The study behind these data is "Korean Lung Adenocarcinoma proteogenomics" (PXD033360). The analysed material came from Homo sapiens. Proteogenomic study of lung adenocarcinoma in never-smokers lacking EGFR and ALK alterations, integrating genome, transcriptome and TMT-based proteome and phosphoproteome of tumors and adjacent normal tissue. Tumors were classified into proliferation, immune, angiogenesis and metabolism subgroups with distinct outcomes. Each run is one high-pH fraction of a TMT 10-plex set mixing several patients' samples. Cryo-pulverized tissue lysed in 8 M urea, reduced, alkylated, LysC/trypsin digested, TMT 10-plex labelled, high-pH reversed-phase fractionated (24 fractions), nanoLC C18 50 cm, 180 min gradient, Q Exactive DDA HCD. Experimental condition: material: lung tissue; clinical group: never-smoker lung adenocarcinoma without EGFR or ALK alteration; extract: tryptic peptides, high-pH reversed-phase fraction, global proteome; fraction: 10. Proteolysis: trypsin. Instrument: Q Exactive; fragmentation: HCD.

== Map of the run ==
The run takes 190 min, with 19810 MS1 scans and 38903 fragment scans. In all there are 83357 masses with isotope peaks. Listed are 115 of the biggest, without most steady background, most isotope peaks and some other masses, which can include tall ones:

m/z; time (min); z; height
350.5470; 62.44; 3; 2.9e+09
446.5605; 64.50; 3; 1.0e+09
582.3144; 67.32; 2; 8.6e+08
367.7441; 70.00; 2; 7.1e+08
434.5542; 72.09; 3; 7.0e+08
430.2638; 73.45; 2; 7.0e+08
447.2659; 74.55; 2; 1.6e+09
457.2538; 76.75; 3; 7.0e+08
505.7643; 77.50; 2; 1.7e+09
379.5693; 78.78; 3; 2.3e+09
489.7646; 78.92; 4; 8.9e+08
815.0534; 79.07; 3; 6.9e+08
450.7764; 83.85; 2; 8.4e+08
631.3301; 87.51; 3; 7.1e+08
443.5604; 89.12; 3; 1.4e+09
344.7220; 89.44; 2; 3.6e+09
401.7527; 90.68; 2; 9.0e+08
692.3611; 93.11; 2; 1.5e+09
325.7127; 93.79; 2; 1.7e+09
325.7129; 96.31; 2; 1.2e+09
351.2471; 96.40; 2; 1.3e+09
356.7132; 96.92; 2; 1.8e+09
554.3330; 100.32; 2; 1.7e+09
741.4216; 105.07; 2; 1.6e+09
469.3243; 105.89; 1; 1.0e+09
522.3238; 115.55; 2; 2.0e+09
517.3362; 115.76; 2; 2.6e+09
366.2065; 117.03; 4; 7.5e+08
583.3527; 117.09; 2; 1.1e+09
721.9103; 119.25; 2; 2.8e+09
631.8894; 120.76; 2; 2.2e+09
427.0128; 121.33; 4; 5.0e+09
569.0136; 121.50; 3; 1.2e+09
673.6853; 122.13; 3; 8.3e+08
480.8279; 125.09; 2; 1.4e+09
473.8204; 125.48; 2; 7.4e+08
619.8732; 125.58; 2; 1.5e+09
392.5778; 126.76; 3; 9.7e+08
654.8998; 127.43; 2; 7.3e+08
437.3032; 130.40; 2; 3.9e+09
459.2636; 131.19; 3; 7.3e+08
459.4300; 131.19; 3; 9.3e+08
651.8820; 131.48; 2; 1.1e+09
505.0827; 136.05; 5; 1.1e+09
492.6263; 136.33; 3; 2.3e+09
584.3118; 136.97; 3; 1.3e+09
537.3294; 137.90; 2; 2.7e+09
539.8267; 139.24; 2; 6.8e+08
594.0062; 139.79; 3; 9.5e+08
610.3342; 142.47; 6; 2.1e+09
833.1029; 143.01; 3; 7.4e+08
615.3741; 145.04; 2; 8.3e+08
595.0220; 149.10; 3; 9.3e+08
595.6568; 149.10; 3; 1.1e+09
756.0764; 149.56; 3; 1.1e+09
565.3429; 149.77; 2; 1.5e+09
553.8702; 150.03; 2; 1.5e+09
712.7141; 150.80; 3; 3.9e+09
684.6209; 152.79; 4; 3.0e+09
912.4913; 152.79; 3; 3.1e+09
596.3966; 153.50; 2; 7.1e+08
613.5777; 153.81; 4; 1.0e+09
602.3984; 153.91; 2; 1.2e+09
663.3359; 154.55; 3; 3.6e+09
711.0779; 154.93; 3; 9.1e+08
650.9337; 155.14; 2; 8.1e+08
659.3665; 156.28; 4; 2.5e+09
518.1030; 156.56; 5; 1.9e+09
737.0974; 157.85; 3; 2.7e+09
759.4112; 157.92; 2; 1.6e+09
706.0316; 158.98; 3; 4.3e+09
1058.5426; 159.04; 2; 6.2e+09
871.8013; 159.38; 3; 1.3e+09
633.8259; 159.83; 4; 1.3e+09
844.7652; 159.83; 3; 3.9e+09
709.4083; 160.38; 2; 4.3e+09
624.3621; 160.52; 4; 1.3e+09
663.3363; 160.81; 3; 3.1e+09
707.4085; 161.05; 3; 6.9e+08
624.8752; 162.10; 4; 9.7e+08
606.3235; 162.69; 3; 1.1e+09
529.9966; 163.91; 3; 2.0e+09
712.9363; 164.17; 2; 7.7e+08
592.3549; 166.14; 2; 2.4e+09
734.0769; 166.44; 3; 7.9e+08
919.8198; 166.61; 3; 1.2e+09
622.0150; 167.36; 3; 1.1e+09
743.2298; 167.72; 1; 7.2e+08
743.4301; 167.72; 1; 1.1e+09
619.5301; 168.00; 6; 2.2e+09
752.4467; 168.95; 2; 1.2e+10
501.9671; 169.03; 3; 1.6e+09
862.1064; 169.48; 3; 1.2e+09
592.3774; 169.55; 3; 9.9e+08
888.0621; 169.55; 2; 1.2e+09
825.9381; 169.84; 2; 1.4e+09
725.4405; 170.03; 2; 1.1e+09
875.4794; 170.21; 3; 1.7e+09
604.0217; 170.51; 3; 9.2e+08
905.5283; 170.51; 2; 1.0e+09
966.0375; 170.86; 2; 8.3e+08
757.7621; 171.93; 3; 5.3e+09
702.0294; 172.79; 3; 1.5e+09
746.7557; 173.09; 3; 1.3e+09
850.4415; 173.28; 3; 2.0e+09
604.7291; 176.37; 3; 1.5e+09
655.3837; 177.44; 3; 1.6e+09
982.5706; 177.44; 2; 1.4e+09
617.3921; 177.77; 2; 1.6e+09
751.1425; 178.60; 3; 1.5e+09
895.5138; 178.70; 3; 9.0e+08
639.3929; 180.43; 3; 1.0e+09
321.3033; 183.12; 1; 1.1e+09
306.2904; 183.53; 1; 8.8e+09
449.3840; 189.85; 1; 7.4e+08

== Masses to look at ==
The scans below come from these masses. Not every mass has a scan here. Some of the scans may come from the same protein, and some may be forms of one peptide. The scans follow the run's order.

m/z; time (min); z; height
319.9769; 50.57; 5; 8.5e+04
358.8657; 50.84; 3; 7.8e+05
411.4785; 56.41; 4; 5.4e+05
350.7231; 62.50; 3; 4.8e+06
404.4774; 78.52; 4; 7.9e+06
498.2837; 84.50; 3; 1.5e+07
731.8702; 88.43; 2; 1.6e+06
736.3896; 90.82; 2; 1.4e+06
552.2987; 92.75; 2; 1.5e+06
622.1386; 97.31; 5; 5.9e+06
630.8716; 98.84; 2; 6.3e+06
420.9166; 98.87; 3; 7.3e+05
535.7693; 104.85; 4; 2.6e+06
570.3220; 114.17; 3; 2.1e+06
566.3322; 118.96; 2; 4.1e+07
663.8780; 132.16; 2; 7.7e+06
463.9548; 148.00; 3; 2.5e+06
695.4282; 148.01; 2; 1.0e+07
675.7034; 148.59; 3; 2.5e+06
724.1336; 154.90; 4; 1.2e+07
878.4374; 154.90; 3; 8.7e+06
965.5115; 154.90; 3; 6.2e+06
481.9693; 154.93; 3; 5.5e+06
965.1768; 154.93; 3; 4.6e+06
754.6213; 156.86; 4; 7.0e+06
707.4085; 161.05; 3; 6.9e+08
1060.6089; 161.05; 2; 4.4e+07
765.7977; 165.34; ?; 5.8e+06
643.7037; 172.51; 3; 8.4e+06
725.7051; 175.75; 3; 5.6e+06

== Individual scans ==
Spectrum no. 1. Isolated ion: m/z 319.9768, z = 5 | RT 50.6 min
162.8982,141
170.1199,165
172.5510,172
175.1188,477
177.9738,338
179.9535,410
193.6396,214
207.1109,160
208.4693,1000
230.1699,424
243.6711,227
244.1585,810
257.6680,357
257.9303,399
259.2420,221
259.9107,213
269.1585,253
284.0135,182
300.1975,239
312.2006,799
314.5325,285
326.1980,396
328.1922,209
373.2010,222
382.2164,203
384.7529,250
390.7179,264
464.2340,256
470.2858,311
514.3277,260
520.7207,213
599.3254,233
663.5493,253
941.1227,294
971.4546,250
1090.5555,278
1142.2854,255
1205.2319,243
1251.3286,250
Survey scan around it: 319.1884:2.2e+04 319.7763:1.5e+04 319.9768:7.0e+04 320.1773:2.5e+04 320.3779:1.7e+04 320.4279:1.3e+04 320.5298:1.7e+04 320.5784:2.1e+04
Fragment annotation: y1 at 175.1188, y4++ at 244.1585, y6++ at 373.2010, b1++ at 193.6396, b2 at 514.3277, b2++ at 257.6680, b3++ at 326.1980, b4++ at 390.7179, y4-NH3 at 470.2858, y5-NH3 at 599.3254, y8-H2O++ at 464.2340, cleaved tag at 230.1699
Best hit: (+229.16)-RQHEAEEGVRR
Assignment confidence: 0.99
Source protein: Plectin (PLEC, Q15149)

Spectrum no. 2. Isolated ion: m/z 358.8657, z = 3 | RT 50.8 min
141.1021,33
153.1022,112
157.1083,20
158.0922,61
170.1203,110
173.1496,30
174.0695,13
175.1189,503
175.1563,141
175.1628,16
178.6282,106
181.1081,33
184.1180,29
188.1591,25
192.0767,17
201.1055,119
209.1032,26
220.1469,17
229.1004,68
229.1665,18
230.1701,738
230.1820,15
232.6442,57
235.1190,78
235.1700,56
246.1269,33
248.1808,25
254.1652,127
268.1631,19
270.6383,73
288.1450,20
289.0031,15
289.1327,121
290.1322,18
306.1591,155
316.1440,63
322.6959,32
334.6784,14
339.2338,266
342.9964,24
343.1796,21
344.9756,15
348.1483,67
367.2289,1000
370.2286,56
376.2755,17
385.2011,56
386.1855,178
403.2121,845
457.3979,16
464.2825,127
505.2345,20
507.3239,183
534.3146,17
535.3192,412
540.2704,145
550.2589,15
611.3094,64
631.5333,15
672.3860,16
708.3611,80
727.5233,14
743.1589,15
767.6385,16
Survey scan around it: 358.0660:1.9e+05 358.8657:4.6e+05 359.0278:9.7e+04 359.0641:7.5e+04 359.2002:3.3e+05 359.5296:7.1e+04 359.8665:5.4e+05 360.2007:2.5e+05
Fragment annotation: y1 at 175.1189, y2 at 306.1591, y3 at 403.2121, y4 at 540.2704, y4++ at 270.6383, y5 at 611.3094, y6 at 708.3611, b1 at 367.2289, b1++ at 184.1180, b2 at 464.2825, b2++ at 232.6442, b3 at 535.3192, b3++ at 268.1631, y1-H2O at 157.1083, y1-NH3 at 158.0922, y2-NH3 at 289.1327, y3-H2O at 385.2011, y3-NH3 at 386.1855, a1 at 339.2338, a3 at 507.3239, int. AH-CO at 181.1081, int. PM-CO at 201.1055, int. AH at 209.1032, int. PM at 229.1004, int. HP at 235.1190, cleaved tag at 230.1701
Best hit: (+229.16)-HPAHPMR
Assignment confidence: 0.99
Source protein: Plectin (PLEC, Q15149)

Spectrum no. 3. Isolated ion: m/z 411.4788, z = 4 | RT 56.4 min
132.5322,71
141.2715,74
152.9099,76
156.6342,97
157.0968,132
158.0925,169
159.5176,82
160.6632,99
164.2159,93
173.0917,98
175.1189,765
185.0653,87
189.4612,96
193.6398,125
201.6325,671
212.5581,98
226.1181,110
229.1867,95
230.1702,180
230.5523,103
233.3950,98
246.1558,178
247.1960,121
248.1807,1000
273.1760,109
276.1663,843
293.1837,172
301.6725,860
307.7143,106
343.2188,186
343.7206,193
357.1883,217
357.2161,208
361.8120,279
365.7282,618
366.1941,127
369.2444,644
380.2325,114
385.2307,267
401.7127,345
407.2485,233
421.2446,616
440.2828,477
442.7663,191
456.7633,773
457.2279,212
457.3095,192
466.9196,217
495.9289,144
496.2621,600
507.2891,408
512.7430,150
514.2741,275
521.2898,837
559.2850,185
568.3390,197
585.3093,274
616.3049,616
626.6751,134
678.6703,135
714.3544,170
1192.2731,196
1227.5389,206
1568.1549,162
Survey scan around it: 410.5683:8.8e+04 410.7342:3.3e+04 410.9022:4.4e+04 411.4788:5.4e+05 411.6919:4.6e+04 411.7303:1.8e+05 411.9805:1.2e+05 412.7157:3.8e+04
Fragment annotation: y1 at 175.1189, y2 at 246.1558, y3++ at 201.6325, y5++ at 301.6725, y6++ at 366.1941, y7++ at 401.7127, b1++ at 193.6398, b2 at 457.3095, b3++ at 293.1837, b4++ at 357.2161, b5++ at 421.2446, b6++ at 456.7633, b7++ at 521.2898, y1-NH3 at 158.0925, y3-NH3 at 385.2307, y4-NH3 at 514.2741, y5-NH3 at 585.3093, y6-NH3 at 714.3544, y6-H2O++ at 357.1883, y8-NH3++ at 457.2279, b2-NH3 at 440.2828, b3-NH3 at 568.3390, cleaved tag at 230.1702
Best hit: (+229.16)-RAQQQAEAERAR
Assignment confidence: 0.99
Source protein: Plectin (PLEC, Q15149)

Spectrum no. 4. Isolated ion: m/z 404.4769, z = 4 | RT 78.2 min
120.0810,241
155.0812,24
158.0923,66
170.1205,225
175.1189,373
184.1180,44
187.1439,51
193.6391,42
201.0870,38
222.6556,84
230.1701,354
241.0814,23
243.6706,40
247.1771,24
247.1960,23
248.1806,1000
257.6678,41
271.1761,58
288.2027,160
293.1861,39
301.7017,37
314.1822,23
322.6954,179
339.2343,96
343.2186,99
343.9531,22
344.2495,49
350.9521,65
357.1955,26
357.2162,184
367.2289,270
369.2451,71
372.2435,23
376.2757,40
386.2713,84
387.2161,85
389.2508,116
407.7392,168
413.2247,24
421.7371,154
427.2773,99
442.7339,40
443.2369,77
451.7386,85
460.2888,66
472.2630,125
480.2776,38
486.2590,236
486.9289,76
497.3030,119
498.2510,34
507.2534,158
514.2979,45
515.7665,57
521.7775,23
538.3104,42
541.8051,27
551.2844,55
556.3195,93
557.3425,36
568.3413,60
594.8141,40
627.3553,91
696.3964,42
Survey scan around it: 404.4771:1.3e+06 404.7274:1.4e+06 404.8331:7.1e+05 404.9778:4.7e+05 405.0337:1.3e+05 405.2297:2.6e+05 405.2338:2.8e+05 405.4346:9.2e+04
Fragment annotation: y1 at 175.1189, y2 at 288.2027, y3++ at 222.6556, y5++ at 322.6954, y6++ at 387.2161, y7++ at 451.7386, y8++ at 515.7665, y9++ at 551.2844, b1 at 386.2713, b1++ at 193.6391, b2++ at 257.6678, b3++ at 293.1861, b4++ at 357.2162, b5++ at 421.7371, b6++ at 486.2590, b7++ at 521.7775, b9+++ at 443.2369, y1-NH3 at 158.0923, y2-NH3 at 271.1761, y3-NH3 at 427.2773, y4-NH3 at 556.3195, y5-NH3 at 627.3553, y5-NH3++ at 314.1822, y7-H2O++ at 442.7339, y8-NH3++ at 507.2534, b2-NH3 at 497.3030, b3-NH3 at 568.3413, b4-NH3 at 696.3964, b5-NH3++ at 413.2247, int. EA at 201.0870, cleaved tag at 230.1701
Best hit: (+229.16)-RQAQEEAERLR
Assignment confidence: 0.99
Source protein: Plectin (PLEC, Q15149)

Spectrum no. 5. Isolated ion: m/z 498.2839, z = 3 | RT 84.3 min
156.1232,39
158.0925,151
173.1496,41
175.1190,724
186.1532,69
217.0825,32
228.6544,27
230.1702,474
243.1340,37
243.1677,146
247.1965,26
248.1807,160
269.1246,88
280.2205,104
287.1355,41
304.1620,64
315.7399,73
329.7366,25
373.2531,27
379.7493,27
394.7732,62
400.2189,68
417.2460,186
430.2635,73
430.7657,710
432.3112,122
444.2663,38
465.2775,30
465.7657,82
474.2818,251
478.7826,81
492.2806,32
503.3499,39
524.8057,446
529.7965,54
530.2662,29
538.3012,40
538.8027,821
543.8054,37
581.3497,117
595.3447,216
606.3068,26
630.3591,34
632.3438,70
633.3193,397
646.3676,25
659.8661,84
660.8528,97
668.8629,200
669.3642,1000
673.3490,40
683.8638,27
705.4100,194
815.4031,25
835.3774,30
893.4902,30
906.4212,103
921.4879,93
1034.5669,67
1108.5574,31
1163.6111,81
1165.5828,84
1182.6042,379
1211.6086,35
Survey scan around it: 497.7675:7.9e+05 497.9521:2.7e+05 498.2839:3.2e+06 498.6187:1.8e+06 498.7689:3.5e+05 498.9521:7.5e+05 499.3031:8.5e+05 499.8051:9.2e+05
Fragment annotation: y1 at 175.1190, y2 at 304.1620, y3 at 417.2460, y5 at 633.3193, y7 at 835.3774, y8 at 906.4212, b2++ at 329.7366, b3++ at 373.2531, b4++ at 430.7657, b5++ at 474.2818, b6++ at 538.8027, b7++ at 595.3447, b8++ at 659.8661, y1-NH3 at 158.0925, y2-NH3 at 287.1355, y3-NH3 at 400.2189, b5-H2O++ at 465.2775, b5-NH3++ at 465.7657, b6-H2O++ at 529.7965, parent-H2O+++ at 492.2806, int. SE at 217.0825, int. EL at 243.1340, cleaved tag at 230.1702
Best hit: (+229.16)-K(+229.16)ASDSELER
Assignment confidence: 0.99
Source protein: Plectin (PLEC, Q15149)

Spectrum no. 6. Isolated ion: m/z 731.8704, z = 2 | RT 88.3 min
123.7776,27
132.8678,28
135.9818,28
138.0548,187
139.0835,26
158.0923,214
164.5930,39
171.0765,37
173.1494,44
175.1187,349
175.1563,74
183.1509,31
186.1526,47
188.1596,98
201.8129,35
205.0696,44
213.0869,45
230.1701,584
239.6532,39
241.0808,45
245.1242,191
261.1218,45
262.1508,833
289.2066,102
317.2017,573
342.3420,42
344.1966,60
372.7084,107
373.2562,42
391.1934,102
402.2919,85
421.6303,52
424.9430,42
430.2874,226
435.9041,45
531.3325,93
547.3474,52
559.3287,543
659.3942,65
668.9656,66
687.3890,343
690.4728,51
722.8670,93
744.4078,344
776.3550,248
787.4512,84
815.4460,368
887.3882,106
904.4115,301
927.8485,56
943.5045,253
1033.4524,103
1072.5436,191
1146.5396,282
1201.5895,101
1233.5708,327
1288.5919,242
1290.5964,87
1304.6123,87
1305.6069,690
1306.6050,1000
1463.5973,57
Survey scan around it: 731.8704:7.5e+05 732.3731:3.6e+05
Fragment annotation: y1 at 175.1187, y2 at 262.1508, y3 at 391.1934, y7 at 776.3550, y8 at 904.4115, y9 at 1033.4524, y10 at 1146.5396, b1 at 317.2017, b2 at 430.2874, b3 at 559.3287, b4 at 687.3890, b5 at 744.4078, b6 at 815.4460, b7 at 943.5045, b8 at 1072.5436, b9 at 1201.5895, y1-NH3 at 158.0923, y2-NH3 at 245.1242, y8-NH3 at 887.3882, a1 at 289.2066, a2 at 402.2919, a3 at 531.3325, a4 at 659.3942, a6 at 787.4512, parent-H2O++ at 722.8670, cleaved tag at 230.1701
Best hit: (+229.16)-SLEQGAQEESR
Assignment confidence: 0.99
Source protein: Plectin (PLEC, Q15149)

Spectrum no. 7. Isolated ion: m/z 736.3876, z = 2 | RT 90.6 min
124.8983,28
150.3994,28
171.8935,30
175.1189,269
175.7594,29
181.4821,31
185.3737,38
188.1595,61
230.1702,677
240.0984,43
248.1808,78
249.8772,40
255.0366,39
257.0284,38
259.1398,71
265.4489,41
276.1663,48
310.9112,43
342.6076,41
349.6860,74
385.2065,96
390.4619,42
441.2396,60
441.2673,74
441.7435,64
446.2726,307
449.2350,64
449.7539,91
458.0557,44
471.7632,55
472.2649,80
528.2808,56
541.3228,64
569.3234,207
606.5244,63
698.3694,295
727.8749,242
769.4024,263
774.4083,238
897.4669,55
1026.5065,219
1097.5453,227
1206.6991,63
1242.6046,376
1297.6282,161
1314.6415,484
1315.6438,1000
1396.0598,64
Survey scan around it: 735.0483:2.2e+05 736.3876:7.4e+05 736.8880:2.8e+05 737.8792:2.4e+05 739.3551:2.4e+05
Fragment annotation: y1 at 175.1189, y2 at 276.1663, y4 at 446.2726, y7 at 774.4083, b2 at 441.2673, b3 at 569.3234, b4 at 698.3694, b5 at 769.4024, b6 at 897.4669, b7 at 1026.5065, b8 at 1097.5453, y2-NH3 at 259.1398, a3 at 541.3228, parent-NH3++ at 727.8749, cleaved tag at 230.1702
Best hit: (+229.16)-PNQEAQEAVTR
Assignment confidence: 0.99
Source protein: Plectin (PLEC, Q15149)

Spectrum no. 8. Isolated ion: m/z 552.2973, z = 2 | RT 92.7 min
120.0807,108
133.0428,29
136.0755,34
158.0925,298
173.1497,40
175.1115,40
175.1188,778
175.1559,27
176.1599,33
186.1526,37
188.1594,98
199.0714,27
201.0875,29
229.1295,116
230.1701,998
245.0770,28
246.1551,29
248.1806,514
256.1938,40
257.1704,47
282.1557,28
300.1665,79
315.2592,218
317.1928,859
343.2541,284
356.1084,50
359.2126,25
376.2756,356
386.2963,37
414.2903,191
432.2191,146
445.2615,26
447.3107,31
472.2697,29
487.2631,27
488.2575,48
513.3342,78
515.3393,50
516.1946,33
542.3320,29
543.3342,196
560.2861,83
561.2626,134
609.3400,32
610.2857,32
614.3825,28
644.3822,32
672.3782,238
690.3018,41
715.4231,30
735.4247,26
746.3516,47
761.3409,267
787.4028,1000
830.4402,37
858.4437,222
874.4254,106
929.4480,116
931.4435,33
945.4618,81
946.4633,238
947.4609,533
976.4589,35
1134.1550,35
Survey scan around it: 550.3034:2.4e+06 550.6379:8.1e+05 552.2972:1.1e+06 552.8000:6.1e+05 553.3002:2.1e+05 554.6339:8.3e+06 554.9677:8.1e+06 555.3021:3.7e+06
Fragment annotation: y1 at 175.1188, y2 at 246.1551, y3 at 317.1928, y4 at 432.2191, y5 at 561.2626, y6 at 690.3018, y7 at 761.3409, b1 at 343.2541, b2 at 414.2903, b3 at 543.3342, b4 at 672.3782, b5 at 787.4028, b6 at 858.4437, y1-NH3 at 158.0925, y2-NH3 at 229.1295, y3-NH3 at 300.1665, a1 at 315.2592, a2 at 386.2963, a3 at 515.3393, a4 at 644.3822, a6 at 830.4402, int. AE at 201.0875, int. ED at 245.0770, cleaved tag at 230.1701
Best hit: (+229.16)-LAEEDAAR
Assignment confidence: 0.99
Source protein: Plectin (PLEC, Q15149)

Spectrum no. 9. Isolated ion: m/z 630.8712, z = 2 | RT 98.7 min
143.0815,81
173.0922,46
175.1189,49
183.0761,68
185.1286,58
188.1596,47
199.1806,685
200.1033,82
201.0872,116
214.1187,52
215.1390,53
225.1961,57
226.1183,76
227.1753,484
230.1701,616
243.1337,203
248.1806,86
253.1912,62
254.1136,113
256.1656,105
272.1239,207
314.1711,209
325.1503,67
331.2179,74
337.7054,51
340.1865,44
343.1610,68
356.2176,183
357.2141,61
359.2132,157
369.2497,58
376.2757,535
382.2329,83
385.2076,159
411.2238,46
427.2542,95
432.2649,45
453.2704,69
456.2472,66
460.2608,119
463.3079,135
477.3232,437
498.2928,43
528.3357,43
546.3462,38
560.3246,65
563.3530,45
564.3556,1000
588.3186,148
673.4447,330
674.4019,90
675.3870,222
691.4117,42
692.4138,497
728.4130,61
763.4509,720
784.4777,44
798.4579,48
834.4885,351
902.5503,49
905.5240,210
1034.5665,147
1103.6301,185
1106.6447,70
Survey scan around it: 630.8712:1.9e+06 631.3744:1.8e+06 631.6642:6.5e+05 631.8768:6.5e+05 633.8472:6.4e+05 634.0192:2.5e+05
Fragment annotation: y1 at 376.2757, y2 at 477.3232, y3 at 564.3556, y4 at 692.4138, y5 at 763.4509, y5++ at 382.2329, y6 at 834.4885, y7 at 905.5240, y7++ at 453.2704, y8 at 1034.5665, b2 at 227.1753, b3 at 356.2176, b4 at 427.2542, b5 at 498.2928, y3-H2O at 546.3462, y4-H2O at 674.4019, y4-NH3 at 675.3870, a2 at 199.1806, int. AA at 143.0815, int. EA-CO at 173.0922, int. EA-H2O at 183.0761, int. AQ at 200.1033, int. EA at 201.0872, int. AAA at 214.1187, int. LE-CO at 215.1390, int. LE at 243.1337, int. EAA-H2O at 254.1136, int. EAA at 272.1239, int. LEA at 314.1711, int. EAAA at 343.1610, int. LEAA at 385.2076, cleaved tag at 230.1701
Best hit: LLEAAAQSTK(+229.16)
Assignment confidence: 0.99
Source protein: Plectin (PLEC, Q15149)

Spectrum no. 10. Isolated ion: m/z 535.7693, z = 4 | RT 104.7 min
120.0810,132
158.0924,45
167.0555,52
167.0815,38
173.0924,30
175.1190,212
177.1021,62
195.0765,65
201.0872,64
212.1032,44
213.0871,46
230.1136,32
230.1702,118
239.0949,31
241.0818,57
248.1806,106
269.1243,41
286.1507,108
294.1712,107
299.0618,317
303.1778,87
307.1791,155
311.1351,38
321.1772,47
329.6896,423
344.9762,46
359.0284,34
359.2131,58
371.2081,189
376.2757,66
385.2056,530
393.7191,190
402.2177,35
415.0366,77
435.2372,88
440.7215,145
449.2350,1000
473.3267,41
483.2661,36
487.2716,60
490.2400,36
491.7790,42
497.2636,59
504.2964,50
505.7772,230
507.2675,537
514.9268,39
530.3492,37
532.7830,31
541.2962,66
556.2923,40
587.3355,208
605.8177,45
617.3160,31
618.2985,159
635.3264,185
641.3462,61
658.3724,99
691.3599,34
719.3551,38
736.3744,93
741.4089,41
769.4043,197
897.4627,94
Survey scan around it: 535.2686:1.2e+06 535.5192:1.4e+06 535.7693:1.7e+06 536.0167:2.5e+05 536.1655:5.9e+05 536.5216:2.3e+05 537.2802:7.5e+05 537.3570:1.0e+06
Fragment annotation: y1 at 175.1190, y2 at 303.1778, y4 at 507.2675, y5 at 635.3264, y6 at 736.3744, b1 at 359.2131, b2 at 487.2716, y1-NH3 at 158.0924, y2-NH3 at 286.1507, y4-NH3 at 490.2400, y5-NH3 at 618.2985, b4-CH4SO at 641.3462, b5-CH4SO at 769.4043, b6-CH4SO at 897.4627, imm F at 120.0810, cleaved tag at 230.1702
Best hit: (+229.16)-EQM(+15.99)AQQLAEETQGFQR with an M+1 precursor
Assignment confidence: 0.85
Source protein: Plectin (PLEC, Q15149)

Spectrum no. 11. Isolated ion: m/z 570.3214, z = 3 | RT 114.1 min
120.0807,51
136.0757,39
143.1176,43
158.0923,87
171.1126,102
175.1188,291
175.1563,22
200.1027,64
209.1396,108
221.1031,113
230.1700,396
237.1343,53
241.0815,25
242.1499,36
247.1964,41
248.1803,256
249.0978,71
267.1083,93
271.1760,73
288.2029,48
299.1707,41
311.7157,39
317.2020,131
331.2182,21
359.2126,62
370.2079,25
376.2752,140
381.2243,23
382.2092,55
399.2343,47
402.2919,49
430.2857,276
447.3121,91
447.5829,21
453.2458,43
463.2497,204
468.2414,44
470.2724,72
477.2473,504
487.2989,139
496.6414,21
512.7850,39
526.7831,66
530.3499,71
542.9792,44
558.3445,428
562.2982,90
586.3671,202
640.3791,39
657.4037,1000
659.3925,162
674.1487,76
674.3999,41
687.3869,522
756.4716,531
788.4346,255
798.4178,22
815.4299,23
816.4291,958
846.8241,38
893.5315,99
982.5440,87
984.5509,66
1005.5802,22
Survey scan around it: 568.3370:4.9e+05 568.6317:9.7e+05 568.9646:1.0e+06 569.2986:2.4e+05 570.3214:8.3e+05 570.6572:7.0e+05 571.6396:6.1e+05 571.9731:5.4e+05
Fragment annotation: y1 at 175.1188, y2 at 288.2029, y4 at 487.2989, y5 at 586.3671, y6 at 657.4037, y7 at 756.4716, y8 at 893.5315, b1 at 317.2020, b2 at 430.2857, b3 at 558.3445, b4 at 687.3869, b5 at 816.4291, b6++ at 477.2473, b7++ at 526.7831, b8++ at 562.2982, y1-NH3 at 158.0923, y2-NH3 at 271.1760, y3-NH3 at 399.2343, y4-NH3 at 470.2724, y6-NH3 at 640.3791, b5-H2O at 798.4178, b6-H2O++ at 468.2414, a2 at 402.2919, a3 at 530.3499, a4 at 659.3925, a5 at 788.4346, int. VA-CO at 143.1176, int. VA at 171.1126, int. AQ at 200.1027, int. HV-CO at 209.1396, int. HV at 237.1343, int. LQ at 242.1499, int. EH-H2O at 249.0978, int. EH at 267.1083, int. VAQ at 299.1707, int. AVAQ at 370.2079, cleaved tag at 230.1700
Best hit: (+229.16)-SLQEEHVAVAQLR
Assignment confidence: 0.99
Source protein: Plectin (PLEC, Q15149)

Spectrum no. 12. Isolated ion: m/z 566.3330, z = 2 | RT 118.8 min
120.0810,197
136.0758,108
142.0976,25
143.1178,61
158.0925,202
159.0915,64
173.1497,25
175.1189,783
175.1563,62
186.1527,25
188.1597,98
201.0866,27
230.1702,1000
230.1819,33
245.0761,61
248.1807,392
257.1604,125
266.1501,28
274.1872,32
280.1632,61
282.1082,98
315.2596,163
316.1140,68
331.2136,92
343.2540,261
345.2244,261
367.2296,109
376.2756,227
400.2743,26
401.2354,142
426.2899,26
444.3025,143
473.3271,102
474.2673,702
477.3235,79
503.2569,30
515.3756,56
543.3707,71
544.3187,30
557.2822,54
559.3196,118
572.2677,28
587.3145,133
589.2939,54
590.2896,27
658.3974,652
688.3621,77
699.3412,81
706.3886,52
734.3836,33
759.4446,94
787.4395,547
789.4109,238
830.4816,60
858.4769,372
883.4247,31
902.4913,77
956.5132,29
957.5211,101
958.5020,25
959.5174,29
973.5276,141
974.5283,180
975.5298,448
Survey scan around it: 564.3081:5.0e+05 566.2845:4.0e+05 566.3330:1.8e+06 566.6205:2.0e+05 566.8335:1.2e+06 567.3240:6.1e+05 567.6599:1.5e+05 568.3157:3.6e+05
Fragment annotation: y1 at 175.1189, y2 at 274.1872, y3 at 345.2244, y4 at 474.2673, y5 at 589.2939, y6 at 688.3621, y7 at 789.4109, b1 at 343.2540, b2 at 444.3025, b3 at 543.3707, b4 at 658.3974, b5 at 787.4395, b6 at 858.4769, y1-NH3 at 158.0925, y2-NH3 at 257.1604, y5-NH3 at 572.2677, b2-H2O at 426.2899, a1 at 315.2596, a3 at 515.3756, a5 at 759.4446, a6 at 830.4816, int. EA at 201.0866, int. DE at 245.0761, int. DEA at 316.1140, cleaved tag at 230.1702
Best hit: (+229.16)-LTVDEAVR
Assignment confidence: 0.99
Source protein: Plectin (PLEC, Q15149)

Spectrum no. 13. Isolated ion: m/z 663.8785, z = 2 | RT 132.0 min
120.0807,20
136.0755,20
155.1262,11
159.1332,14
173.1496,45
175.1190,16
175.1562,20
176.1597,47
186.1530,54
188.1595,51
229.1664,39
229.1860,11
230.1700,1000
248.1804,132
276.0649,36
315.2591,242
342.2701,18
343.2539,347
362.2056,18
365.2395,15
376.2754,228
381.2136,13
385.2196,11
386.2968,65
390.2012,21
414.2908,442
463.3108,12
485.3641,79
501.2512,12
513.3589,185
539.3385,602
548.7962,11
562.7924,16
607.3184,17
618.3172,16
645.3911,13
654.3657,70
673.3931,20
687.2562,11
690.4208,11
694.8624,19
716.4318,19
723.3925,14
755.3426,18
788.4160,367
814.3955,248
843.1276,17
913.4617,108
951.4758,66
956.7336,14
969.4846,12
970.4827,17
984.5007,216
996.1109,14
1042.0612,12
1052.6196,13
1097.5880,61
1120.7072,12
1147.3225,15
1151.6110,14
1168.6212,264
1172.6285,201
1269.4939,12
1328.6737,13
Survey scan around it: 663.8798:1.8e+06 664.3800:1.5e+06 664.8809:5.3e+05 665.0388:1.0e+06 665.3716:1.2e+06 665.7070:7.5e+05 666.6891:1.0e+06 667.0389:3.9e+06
Fragment annotation: y1 at 376.2754, y2 at 539.3385, y3 at 654.3657, y4 at 814.3955, y5 at 913.4617, y6 at 984.5007, b1 at 343.2539, b2 at 414.2908, b3 at 513.3589, b4 at 673.3931, b5 at 788.4160, b6 at 951.4758, a1 at 315.2591, a2 at 386.2968, a3 at 485.3641, a4 at 645.3911, int. C(+57.02)D at 276.0649, imm Y at 136.0755, cleaved tag at 230.1700
Best hit: (+229.16)-LAVC(+57.02)DYK(+229.16)
Assignment confidence: 0.99
Source protein: Plectin (PLEC, Q15149)

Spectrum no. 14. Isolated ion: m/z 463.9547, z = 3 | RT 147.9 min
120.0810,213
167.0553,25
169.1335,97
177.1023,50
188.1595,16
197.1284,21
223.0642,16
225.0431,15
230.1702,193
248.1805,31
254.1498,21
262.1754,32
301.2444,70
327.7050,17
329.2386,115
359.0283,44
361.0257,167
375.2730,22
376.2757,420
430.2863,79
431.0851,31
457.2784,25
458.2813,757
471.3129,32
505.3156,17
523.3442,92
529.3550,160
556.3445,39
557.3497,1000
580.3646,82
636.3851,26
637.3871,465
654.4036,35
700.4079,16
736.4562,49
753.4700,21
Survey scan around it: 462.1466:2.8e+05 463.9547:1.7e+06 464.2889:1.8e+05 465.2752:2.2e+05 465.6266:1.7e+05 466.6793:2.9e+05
Fragment annotation: y1 at 376.2757, y2 at 523.3442, y2++ at 262.1754, y3 at 580.3646, y4 at 637.3871, y5 at 736.4562, b1 at 329.2386, b2 at 458.2813, b3 at 557.3497, b4 at 654.4036, b5 at 753.4700, a1 at 301.2444, a2 at 430.2863, a3 at 529.3550, int. VP-CO at 169.1335, int. VP at 197.1284, int. PVG at 254.1498, imm F at 120.0810, cleaved tag at 230.1702
Best hit: (+229.16)-VEVPVGGFK(+229.16)
Assignment confidence: 0.99
Source protein: Plectin (PLEC, Q15149)

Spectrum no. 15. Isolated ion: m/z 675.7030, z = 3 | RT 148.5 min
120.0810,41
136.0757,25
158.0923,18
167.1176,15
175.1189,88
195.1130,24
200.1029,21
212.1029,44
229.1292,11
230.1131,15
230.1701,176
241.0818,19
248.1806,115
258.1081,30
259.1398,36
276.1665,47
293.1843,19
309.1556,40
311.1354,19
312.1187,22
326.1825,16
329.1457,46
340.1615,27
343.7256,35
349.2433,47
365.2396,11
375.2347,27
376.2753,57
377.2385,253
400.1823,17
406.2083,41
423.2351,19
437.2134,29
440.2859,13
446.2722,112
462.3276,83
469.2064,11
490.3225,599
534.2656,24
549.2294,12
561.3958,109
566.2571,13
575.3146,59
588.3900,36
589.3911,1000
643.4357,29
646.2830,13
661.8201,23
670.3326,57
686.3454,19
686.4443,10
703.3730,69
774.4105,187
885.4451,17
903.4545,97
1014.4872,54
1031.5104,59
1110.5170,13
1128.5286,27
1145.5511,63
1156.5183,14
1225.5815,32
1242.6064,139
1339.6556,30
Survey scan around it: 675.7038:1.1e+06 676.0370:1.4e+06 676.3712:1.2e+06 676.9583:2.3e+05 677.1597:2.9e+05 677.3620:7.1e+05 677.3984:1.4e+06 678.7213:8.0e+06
Compared with scan 7, this peptide measures about 553.33 Da heavier. Recurring here: scan 7's y1, y2, y4 and y7.
Fragment annotation: y1 at 175.1189, y2 at 276.1665, y3 at 375.2347, y4 at 446.2722, y5 at 575.3146, y6 at 703.3730, y7 at 774.4105, y8 at 903.4545, y9 at 1031.5104, y10 at 1145.5511, y11 at 1242.6064, y12 at 1339.6556, y12++ at 670.3326, b1 at 377.2385, b2 at 490.3225, b3 at 589.3911, b4 at 686.4443, y1-NH3 at 158.0923, y2-NH3 at 259.1398, y6-NH3 at 686.3454, y8-H2O at 885.4451, y9-NH3 at 1014.4872, y10-NH3 at 1128.5286, y11-NH3 at 1225.5815, y12-NH3++ at 661.8201, a1 at 349.2433, a2 at 462.3276, a3 at 561.3958, int. PP-CO at 167.1176, int. PP at 195.1130, int. AQ at 200.1029, int. PN at 212.1029, int. QE-CO at 230.1131, int. QE at 258.1081, int. PPN at 309.1556, int. QEA-H2O at 311.1354, int. QEA at 329.1457, int. PNQ at 340.1615, int. AQEA at 400.1823, int. PPPN at 406.2083, int. PPNQ at 437.2134, int. PNQE at 469.2064, int. PPPNQ at 534.2656, int. PPNQE at 566.2571, imm F at 120.0810, cleaved tag at 230.1701
Best hit: (+229.16)-FLVPPPNQEAQEAVTR
Assignment confidence: 0.99
Source protein: Plectin (PLEC, Q15149)

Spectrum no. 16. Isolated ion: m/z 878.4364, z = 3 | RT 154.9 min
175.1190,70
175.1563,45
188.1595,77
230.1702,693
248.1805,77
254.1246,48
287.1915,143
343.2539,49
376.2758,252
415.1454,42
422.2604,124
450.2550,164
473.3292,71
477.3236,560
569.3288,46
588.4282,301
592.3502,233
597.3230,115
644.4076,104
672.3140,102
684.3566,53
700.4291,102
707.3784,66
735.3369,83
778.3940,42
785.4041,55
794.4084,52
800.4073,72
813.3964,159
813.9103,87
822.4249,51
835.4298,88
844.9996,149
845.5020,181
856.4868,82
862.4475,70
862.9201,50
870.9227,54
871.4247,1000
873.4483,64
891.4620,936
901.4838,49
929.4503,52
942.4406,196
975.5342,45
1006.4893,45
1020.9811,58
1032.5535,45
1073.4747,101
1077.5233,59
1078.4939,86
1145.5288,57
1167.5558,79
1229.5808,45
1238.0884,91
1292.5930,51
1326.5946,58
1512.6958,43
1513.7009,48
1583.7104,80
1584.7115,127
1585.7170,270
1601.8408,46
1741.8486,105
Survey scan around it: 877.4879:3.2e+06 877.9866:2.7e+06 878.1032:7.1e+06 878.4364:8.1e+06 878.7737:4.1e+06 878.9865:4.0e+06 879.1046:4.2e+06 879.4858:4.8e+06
Fragment annotation: y1 at 376.2758, y2 at 477.3236, y3 at 592.3502, y4 at 707.3784, y5 at 794.4084, y6 at 891.4620, y7 at 1006.4893, y8 at 1077.5233, b1 at 287.1915, b2 at 450.2550, b3 at 597.3230, b4 at 684.3566, b5 at 813.3964, b6 at 942.4406, b7 at 1073.4747, b9++ at 672.3140, b11++ at 778.3940, b12++ at 813.9103, b13 at 1741.8486, b13++ at 871.4247, b16++ at 1020.9811, b17++ at 1078.4939, y6-H2O at 873.4483, b9-NH3 at 1326.5946, a2 at 422.2604, a3 at 569.3288, a5 at 785.4041, int. DPSD at 415.1454, cleaved tag at 230.1702
Best hit: (+229.16)-GYFSEEMNRVLADPSDDTK(+229.16) with an M+1 precursor
Assignment confidence: 0.99
Source protein: Plectin (PLEC, Q15149)

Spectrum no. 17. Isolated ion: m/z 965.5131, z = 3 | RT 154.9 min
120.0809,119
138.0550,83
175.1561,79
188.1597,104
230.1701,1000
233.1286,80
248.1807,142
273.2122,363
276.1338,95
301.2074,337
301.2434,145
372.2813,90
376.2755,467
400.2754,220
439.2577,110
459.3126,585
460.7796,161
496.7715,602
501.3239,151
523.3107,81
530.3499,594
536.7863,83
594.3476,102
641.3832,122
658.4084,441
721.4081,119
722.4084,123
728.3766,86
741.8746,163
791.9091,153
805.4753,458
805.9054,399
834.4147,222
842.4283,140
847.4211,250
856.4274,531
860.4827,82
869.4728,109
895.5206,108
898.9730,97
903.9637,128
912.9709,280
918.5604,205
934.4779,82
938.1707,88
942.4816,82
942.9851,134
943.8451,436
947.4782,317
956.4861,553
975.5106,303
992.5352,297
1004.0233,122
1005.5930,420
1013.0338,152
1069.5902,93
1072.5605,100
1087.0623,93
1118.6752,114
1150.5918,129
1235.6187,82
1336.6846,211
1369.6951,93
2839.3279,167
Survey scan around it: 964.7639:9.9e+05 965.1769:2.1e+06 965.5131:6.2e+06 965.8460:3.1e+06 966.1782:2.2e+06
Fragment annotation: y1 at 376.2755, y2 at 523.3107, y3 at 594.3476, y4 at 722.4084, y5 at 869.4728, y7 at 1069.5902, y16++ at 1087.0623, b1 at 301.2074, b2 at 400.2754, b3 at 501.3239, b5 at 721.4081, b6++ at 439.2577, b7 at 992.5352, b7++ at 496.7715, b11++ at 741.8746, b12++ at 805.9054, b13++ at 856.4274, b14++ at 912.9709, b15++ at 956.4861, b16++ at 1013.0338, b18++ at 1150.5918, y2-CH4SO at 459.3126, y3-CH4SO at 530.3499, y4-CH4SO at 658.4084, y5-CH4SO at 805.4753, y6-CH4SO at 918.5604, y7-CH4SO at 1005.5930, y8-CH4SO at 1118.6752, y14-NH3++ at 942.9851, b6-NH3 at 860.4827, b7-NH3 at 975.5106, b8-NH3 at 1072.5605, b8-NH3++ at 536.7863, b9-NH3 at 1235.6187, b10-NH3 at 1336.6846, b13-H2O++ at 847.4211, b14-H2O++ at 903.9637, b15-H2O++ at 947.4782, b16-H2O++ at 1004.0233, a1 at 273.2122, a2 at 372.2813, parent-CH4SO+++ at 943.8451, int. FQ at 276.1338, imm F at 120.0809, cleaved tag at 230.1701
Best hit: (+229.16)-AVTGYRDPYTEQTISLFQAM(+15.99)K(+229.16) with an M+1 precursor
Assignment confidence: 0.90
Source protein: Plectin (PLEC, Q15149)

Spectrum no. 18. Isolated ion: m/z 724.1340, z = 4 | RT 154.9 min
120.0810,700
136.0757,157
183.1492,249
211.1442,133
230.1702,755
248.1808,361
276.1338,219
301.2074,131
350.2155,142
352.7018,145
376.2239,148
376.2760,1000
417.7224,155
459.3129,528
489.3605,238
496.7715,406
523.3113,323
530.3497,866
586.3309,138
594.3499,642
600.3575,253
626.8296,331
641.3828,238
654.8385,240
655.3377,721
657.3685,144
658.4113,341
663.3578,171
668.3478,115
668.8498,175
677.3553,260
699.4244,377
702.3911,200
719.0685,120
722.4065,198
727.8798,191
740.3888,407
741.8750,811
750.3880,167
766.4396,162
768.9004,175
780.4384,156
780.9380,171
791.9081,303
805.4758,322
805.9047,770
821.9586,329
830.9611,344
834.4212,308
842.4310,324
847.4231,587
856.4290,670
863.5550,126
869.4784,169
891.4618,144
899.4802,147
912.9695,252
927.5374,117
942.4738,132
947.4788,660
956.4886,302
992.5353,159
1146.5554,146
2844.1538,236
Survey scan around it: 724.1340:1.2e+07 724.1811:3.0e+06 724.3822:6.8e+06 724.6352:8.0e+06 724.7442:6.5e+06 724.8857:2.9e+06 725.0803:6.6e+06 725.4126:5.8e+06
Fragment annotation: y1 at 376.2760, y2 at 523.3113, y3 at 594.3499, y4 at 722.4065, y5 at 869.4784, b1 at 301.2074, b7 at 992.5353, b7++ at 496.7715, b9++ at 626.8296, b10++ at 677.3553, b11++ at 741.8750, b12++ at 805.9047, b13++ at 856.4290, b14++ at 912.9695, b15++ at 956.4886, y2-CH4SO at 459.3129, y3-CH4SO at 530.3497, y4-CH4SO at 658.4113, y5-CH4SO at 805.4758, b10-H2O++ at 668.3478, b13-H2O++ at 847.4231, b15-H2O++ at 947.4788, int. FQ at 276.1338, imm F at 120.0810, imm Y at 136.0757, cleaved tag at 230.1702, b10-H2O++ M+1 at 668.8498
Best hit: (+229.16)-AVTGYRDPYTEQTISLFQAM(+15.99)K(+229.16)
Assignment confidence: 0.99
Source protein: Plectin (PLEC, Q15149)

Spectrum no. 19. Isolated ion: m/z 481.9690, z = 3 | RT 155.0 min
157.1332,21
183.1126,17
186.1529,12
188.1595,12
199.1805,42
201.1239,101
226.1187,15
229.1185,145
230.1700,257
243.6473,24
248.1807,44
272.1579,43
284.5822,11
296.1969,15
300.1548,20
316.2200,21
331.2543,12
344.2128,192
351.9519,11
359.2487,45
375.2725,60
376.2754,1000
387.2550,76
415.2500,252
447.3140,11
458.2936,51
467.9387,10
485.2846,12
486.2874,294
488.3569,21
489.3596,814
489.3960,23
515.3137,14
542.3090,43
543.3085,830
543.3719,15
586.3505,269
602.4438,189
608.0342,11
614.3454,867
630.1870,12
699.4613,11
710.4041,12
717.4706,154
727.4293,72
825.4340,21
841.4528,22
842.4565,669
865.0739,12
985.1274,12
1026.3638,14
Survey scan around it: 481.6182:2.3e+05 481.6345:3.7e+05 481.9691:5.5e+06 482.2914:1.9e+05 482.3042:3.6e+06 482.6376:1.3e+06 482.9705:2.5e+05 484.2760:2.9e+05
Fragment annotation: y1 at 376.2754, y2 at 489.3596, y3 at 602.4438, y4 at 717.4706, b1 at 344.2128, b2 at 415.2500, b3 at 486.2874, b4 at 543.3085, b5 at 614.3454, b6 at 727.4293, b7 at 842.4565, y1-NH3 at 359.2487, y4-H2O at 699.4613, b6-NH3 at 710.4041, b7-NH3 at 825.4340, a1 at 316.2200, a2 at 387.2550, a3 at 458.2936, a4 at 515.3137, a5 at 586.3505, int. LD-CO at 201.1239, int. LD at 229.1185, int. ALD at 300.1548, cleaved tag at 230.1700
Best hit: (+229.16)-NAAGALDLLK(+229.16)
Assignment confidence: 0.99
Source protein: Transcription elongation factor A protein 1 (TCEA1, P23193)

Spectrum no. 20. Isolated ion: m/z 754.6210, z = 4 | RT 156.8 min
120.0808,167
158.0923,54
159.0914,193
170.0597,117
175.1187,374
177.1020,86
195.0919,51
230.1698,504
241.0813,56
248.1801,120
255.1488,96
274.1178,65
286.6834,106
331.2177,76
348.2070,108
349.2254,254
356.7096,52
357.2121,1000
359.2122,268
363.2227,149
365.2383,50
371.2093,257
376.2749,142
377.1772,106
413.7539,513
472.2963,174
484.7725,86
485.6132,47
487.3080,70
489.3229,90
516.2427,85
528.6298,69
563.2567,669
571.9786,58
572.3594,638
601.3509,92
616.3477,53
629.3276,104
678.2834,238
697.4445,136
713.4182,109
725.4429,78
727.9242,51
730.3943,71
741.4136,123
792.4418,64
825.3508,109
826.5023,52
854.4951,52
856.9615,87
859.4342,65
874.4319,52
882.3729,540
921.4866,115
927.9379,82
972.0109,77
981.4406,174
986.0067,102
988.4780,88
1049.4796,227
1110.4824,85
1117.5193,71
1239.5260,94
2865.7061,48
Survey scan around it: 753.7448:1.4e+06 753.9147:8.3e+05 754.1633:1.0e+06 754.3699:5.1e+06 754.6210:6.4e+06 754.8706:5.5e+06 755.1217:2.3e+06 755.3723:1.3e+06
Fragment annotation: y1 at 175.1187, y3 at 377.1772, y4 at 563.2567, y5 at 678.2834, y6 at 825.3508, y7 at 882.3729, y8 at 981.4406, y9 at 1110.4824, y10 at 1239.5260, y13++ at 927.9379, y15++ at 1049.4796, b1 at 359.2122, b2 at 472.2963, y1-NH3 at 158.0923, b4-CH4SO at 741.4136, b5-CH4SO at 854.4951, a1 at 331.2177, int. NEK(+229.16) at 601.3509, int. EK(+229.16)E at 616.3477, int. NEK(+229.16)E at 730.3943, imm F at 120.0808, imm W at 159.0914, cleaved tag at 230.1698
Best hit: (+229.16)-ELM(+15.99)WLNEK(+229.16)EEEEVGFDWSDR
Assignment confidence: 0.90
Source protein: Plectin (PLEC, Q15149)

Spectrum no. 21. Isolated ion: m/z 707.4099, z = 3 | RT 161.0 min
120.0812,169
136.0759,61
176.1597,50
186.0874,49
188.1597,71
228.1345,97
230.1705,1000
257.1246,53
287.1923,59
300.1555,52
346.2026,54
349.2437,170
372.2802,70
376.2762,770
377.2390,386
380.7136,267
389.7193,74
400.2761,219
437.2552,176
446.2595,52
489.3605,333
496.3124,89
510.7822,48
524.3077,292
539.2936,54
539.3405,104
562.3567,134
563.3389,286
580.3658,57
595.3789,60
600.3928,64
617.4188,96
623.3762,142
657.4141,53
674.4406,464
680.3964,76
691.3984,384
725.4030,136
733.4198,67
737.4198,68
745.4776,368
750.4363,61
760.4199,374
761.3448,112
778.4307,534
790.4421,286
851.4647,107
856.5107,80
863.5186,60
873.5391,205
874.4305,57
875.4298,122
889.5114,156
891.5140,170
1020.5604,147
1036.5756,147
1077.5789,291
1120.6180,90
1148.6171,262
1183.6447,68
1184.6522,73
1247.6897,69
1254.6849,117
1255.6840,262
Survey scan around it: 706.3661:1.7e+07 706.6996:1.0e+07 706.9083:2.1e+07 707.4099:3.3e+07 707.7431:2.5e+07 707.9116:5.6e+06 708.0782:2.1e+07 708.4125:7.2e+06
Fragment annotation: y1 at 376.2762, y2 at 489.3605, y3 at 617.4188, y4 at 674.4406, y5 at 745.4776, y6 at 873.5391, b1 at 287.1923, b2 at 400.2761, b3 at 563.3389, b4 at 691.3984, b5 at 778.4307, b6 at 891.5140, b7 at 1020.5604, b8 at 1077.5789, b9 at 1148.6171, b10 at 1247.6897, y3-NH3 at 600.3928, y4-NH3 at 657.4141, y6-NH3 at 856.5107, b5-H2O at 760.4199, a2 at 372.2802, a5 at 750.4363, a6 at 863.5186, a9 at 1120.6180, int. GQ at 186.0874, int. VQ at 228.1345, int. QAG at 257.1246, int. LEG at 300.1555, imm Y at 136.0759, cleaved tag at 230.1705
Best hit: (+229.16)-GIYQSLEGAVQAGQLK(+229.16)
Assignment confidence: 0.99
Source protein: Plectin (PLEC, Q15149)

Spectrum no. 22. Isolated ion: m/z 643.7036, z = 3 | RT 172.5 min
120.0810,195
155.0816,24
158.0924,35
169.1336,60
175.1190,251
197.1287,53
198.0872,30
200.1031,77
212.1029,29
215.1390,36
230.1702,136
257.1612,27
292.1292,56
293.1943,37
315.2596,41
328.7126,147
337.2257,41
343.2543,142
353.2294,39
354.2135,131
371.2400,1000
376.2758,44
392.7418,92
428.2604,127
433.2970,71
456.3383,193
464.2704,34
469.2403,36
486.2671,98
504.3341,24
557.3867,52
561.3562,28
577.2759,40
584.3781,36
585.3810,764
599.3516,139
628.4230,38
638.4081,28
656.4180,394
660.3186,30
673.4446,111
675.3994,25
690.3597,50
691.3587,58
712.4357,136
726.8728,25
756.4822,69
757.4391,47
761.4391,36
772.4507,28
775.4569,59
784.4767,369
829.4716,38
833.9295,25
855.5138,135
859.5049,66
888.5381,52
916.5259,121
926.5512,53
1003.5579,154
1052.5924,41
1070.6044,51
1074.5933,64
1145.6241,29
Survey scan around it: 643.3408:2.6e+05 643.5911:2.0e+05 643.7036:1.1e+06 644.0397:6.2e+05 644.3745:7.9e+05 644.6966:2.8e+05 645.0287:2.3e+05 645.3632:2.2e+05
Fragment annotation: y1 at 175.1190, y3 at 371.2400, y4 at 486.2671, y5 at 599.3516, y6 at 712.4357, y7 at 859.5049, y8 at 916.5259, y9 at 1003.5579, y10 at 1074.5933, y11 at 1145.6241, b1 at 343.2543, b2 at 456.3383, b3 at 585.3810, b4 at 656.4180, b5 at 784.4767, b6 at 855.5138, b7 at 926.5512, b9 at 1070.6044, y1-NH3 at 158.0924, y2-NH3 at 257.1612, y3-H2O at 353.2294, y3-NH3 at 354.2135, y4-NH3 at 469.2403, b4-H2O at 638.4081, b9-H2O at 1052.5924, a1 at 315.2596, a3 at 557.3867, a4 at 628.4230, a5 at 756.4822, int. PV-CO at 169.1336, int. PV at 197.1287, int. AQ at 200.1031, int. SGF at 292.1292, imm F at 120.0810, cleaved tag at 230.1702
Best hit: (+229.16)-LLEAQAASGFLLDPVR
Assignment confidence: 0.99
Source protein: Plectin (PLEC, Q15149)

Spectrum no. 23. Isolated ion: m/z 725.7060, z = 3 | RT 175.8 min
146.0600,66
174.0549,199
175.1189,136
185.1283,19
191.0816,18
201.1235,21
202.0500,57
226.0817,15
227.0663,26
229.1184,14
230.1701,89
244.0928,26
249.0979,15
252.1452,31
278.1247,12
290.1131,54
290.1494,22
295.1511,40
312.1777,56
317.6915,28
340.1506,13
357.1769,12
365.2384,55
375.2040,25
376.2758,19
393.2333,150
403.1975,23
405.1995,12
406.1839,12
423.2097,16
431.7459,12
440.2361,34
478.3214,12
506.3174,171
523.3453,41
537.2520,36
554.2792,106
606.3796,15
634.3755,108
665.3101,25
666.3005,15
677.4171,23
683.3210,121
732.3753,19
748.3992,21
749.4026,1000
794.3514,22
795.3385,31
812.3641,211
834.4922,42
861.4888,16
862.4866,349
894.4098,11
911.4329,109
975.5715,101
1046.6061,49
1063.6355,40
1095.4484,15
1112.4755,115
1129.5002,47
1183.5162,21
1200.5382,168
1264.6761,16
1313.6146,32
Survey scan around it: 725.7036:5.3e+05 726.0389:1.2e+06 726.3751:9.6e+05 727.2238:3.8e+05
Fragment annotation: y1 at 175.1189, y2 at 312.1777, y3 at 440.2361, y4 at 554.2792, y5 at 683.3210, y6 at 812.3641, y7 at 911.4329, y8 at 1129.5002, y9 at 1200.5382, y10 at 1313.6146, b1 at 393.2333, b2 at 506.3174, b3 at 634.3755, b4 at 749.4026, b5 at 862.4866, b6 at 975.5715, b7 at 1046.6061, b8 at 1264.6761, y2-NH3 at 295.1511, y3-NH3 at 423.2097, y4-NH3 at 537.2520, y5-H2O at 665.3101, y5-NH3 at 666.3005, y6-H2O at 794.3514, y6-NH3 at 795.3385, y7-NH3 at 894.4098, y8-NH3 at 1112.4755, y9-NH3 at 1183.5162, b4-NH3 at 732.3753, a1 at 365.2384, a2 at 478.3214, a3 at 606.3796, a5 at 834.4922, int. LA at 185.1283, int. DL-CO at 201.1235, int. DL at 229.1184, int. QD at 244.0928, int. AW(+31.99) at 290.1131, int. LQD at 357.1769, int. LAW(+31.99) at 403.1975, cleaved tag at 230.1701
Best hit: (+229.16)-YLQDLLAW(+31.99)VEENQHR
Assignment confidence: 0.90
Source protein: Plectin (PLEC, Q15149)

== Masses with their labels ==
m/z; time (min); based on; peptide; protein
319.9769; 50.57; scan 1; (+229.16)-RQHEAEEGVRR; PLEC
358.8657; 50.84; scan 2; (+229.16)-HPAHPMR; PLEC
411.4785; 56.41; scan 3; (+229.16)-RAQQQAEAERAR; PLEC
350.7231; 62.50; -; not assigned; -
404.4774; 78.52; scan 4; (+229.16)-RQAQEEAERLR; PLEC
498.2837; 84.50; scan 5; (+229.16)-K(+229.16)ASDSELER; PLEC
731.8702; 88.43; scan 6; (+229.16)-SLEQGAQEESR; PLEC
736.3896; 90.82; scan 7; (+229.16)-PNQEAQEAVTR; PLEC
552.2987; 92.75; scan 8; (+229.16)-LAEEDAAR; PLEC
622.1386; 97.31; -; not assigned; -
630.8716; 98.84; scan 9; LLEAAAQSTK(+229.16); PLEC
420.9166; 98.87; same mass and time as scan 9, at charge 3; LLEAAAQSTK(+229.16); PLEC
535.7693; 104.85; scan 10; (+229.16)-EQM(+15.99)AQQLAEETQGFQR with an M+1 precursor; PLEC
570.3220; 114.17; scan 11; (+229.16)-SLQEEHVAVAQLR; PLEC
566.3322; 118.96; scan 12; (+229.16)-LTVDEAVR; PLEC
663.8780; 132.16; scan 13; (+229.16)-LAVC(+57.02)DYK(+229.16); PLEC
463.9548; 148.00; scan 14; (+229.16)-VEVPVGGFK(+229.16); PLEC
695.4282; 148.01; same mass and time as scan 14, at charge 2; (+229.16)-VEVPVGGFK(+229.16); PLEC
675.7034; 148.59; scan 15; (+229.16)-FLVPPPNQEAQEAVTR; PLEC
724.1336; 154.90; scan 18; (+229.16)-AVTGYRDPYTEQTISLFQAM(+15.99)K(+229.16); PLEC
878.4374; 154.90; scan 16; (+229.16)-GYFSEEMNRVLADPSDDTK(+229.16) with an M+1 precursor; PLEC
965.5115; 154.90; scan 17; (+229.16)-AVTGYRDPYTEQTISLFQAM(+15.99)K(+229.16) with an M+1 precursor; PLEC
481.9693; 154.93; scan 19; (+229.16)-NAAGALDLLK(+229.16); TCEA1
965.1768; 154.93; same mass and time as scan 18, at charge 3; (+229.16)-AVTGYRDPYTEQTISLFQAM(+15.99)K(+229.16); PLEC
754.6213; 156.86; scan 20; (+229.16)-ELM(+15.99)WLNEK(+229.16)EEEEVGFDWSDR; PLEC
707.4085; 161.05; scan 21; (+229.16)-GIYQSLEGAVQAGQLK(+229.16); PLEC
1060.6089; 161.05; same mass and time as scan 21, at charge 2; (+229.16)-GIYQSLEGAVQAGQLK(+229.16); PLEC
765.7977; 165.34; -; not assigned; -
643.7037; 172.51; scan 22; (+229.16)-LLEAQAASGFLLDPVR; PLEC
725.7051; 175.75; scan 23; (+229.16)-YLQDLLAW(+31.99)VEENQHR; PLEC

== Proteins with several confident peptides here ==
- Scans 1, 2, 3, 4, 5, 6, 7, 8, 9, 10, 11, 12, 13, 14, 15, 16, 17, 18, 20, 21, 22 and 23: 21 peptides of Plectin (PLEC, Q15149). These scans cover residues 478-493, 661-675, 765-784, 935-941, 947-953, 993-1008, 1108-1118, 1627-1637, 1732-1744, 1750-1761, 1956-1963, 2037-2045, 2488-2503, 2695-2705, 2866-2881, 3213-3220, 3376-3384, 3629-3647, 3904-3924 and 4600-4609 of its 4684 residues.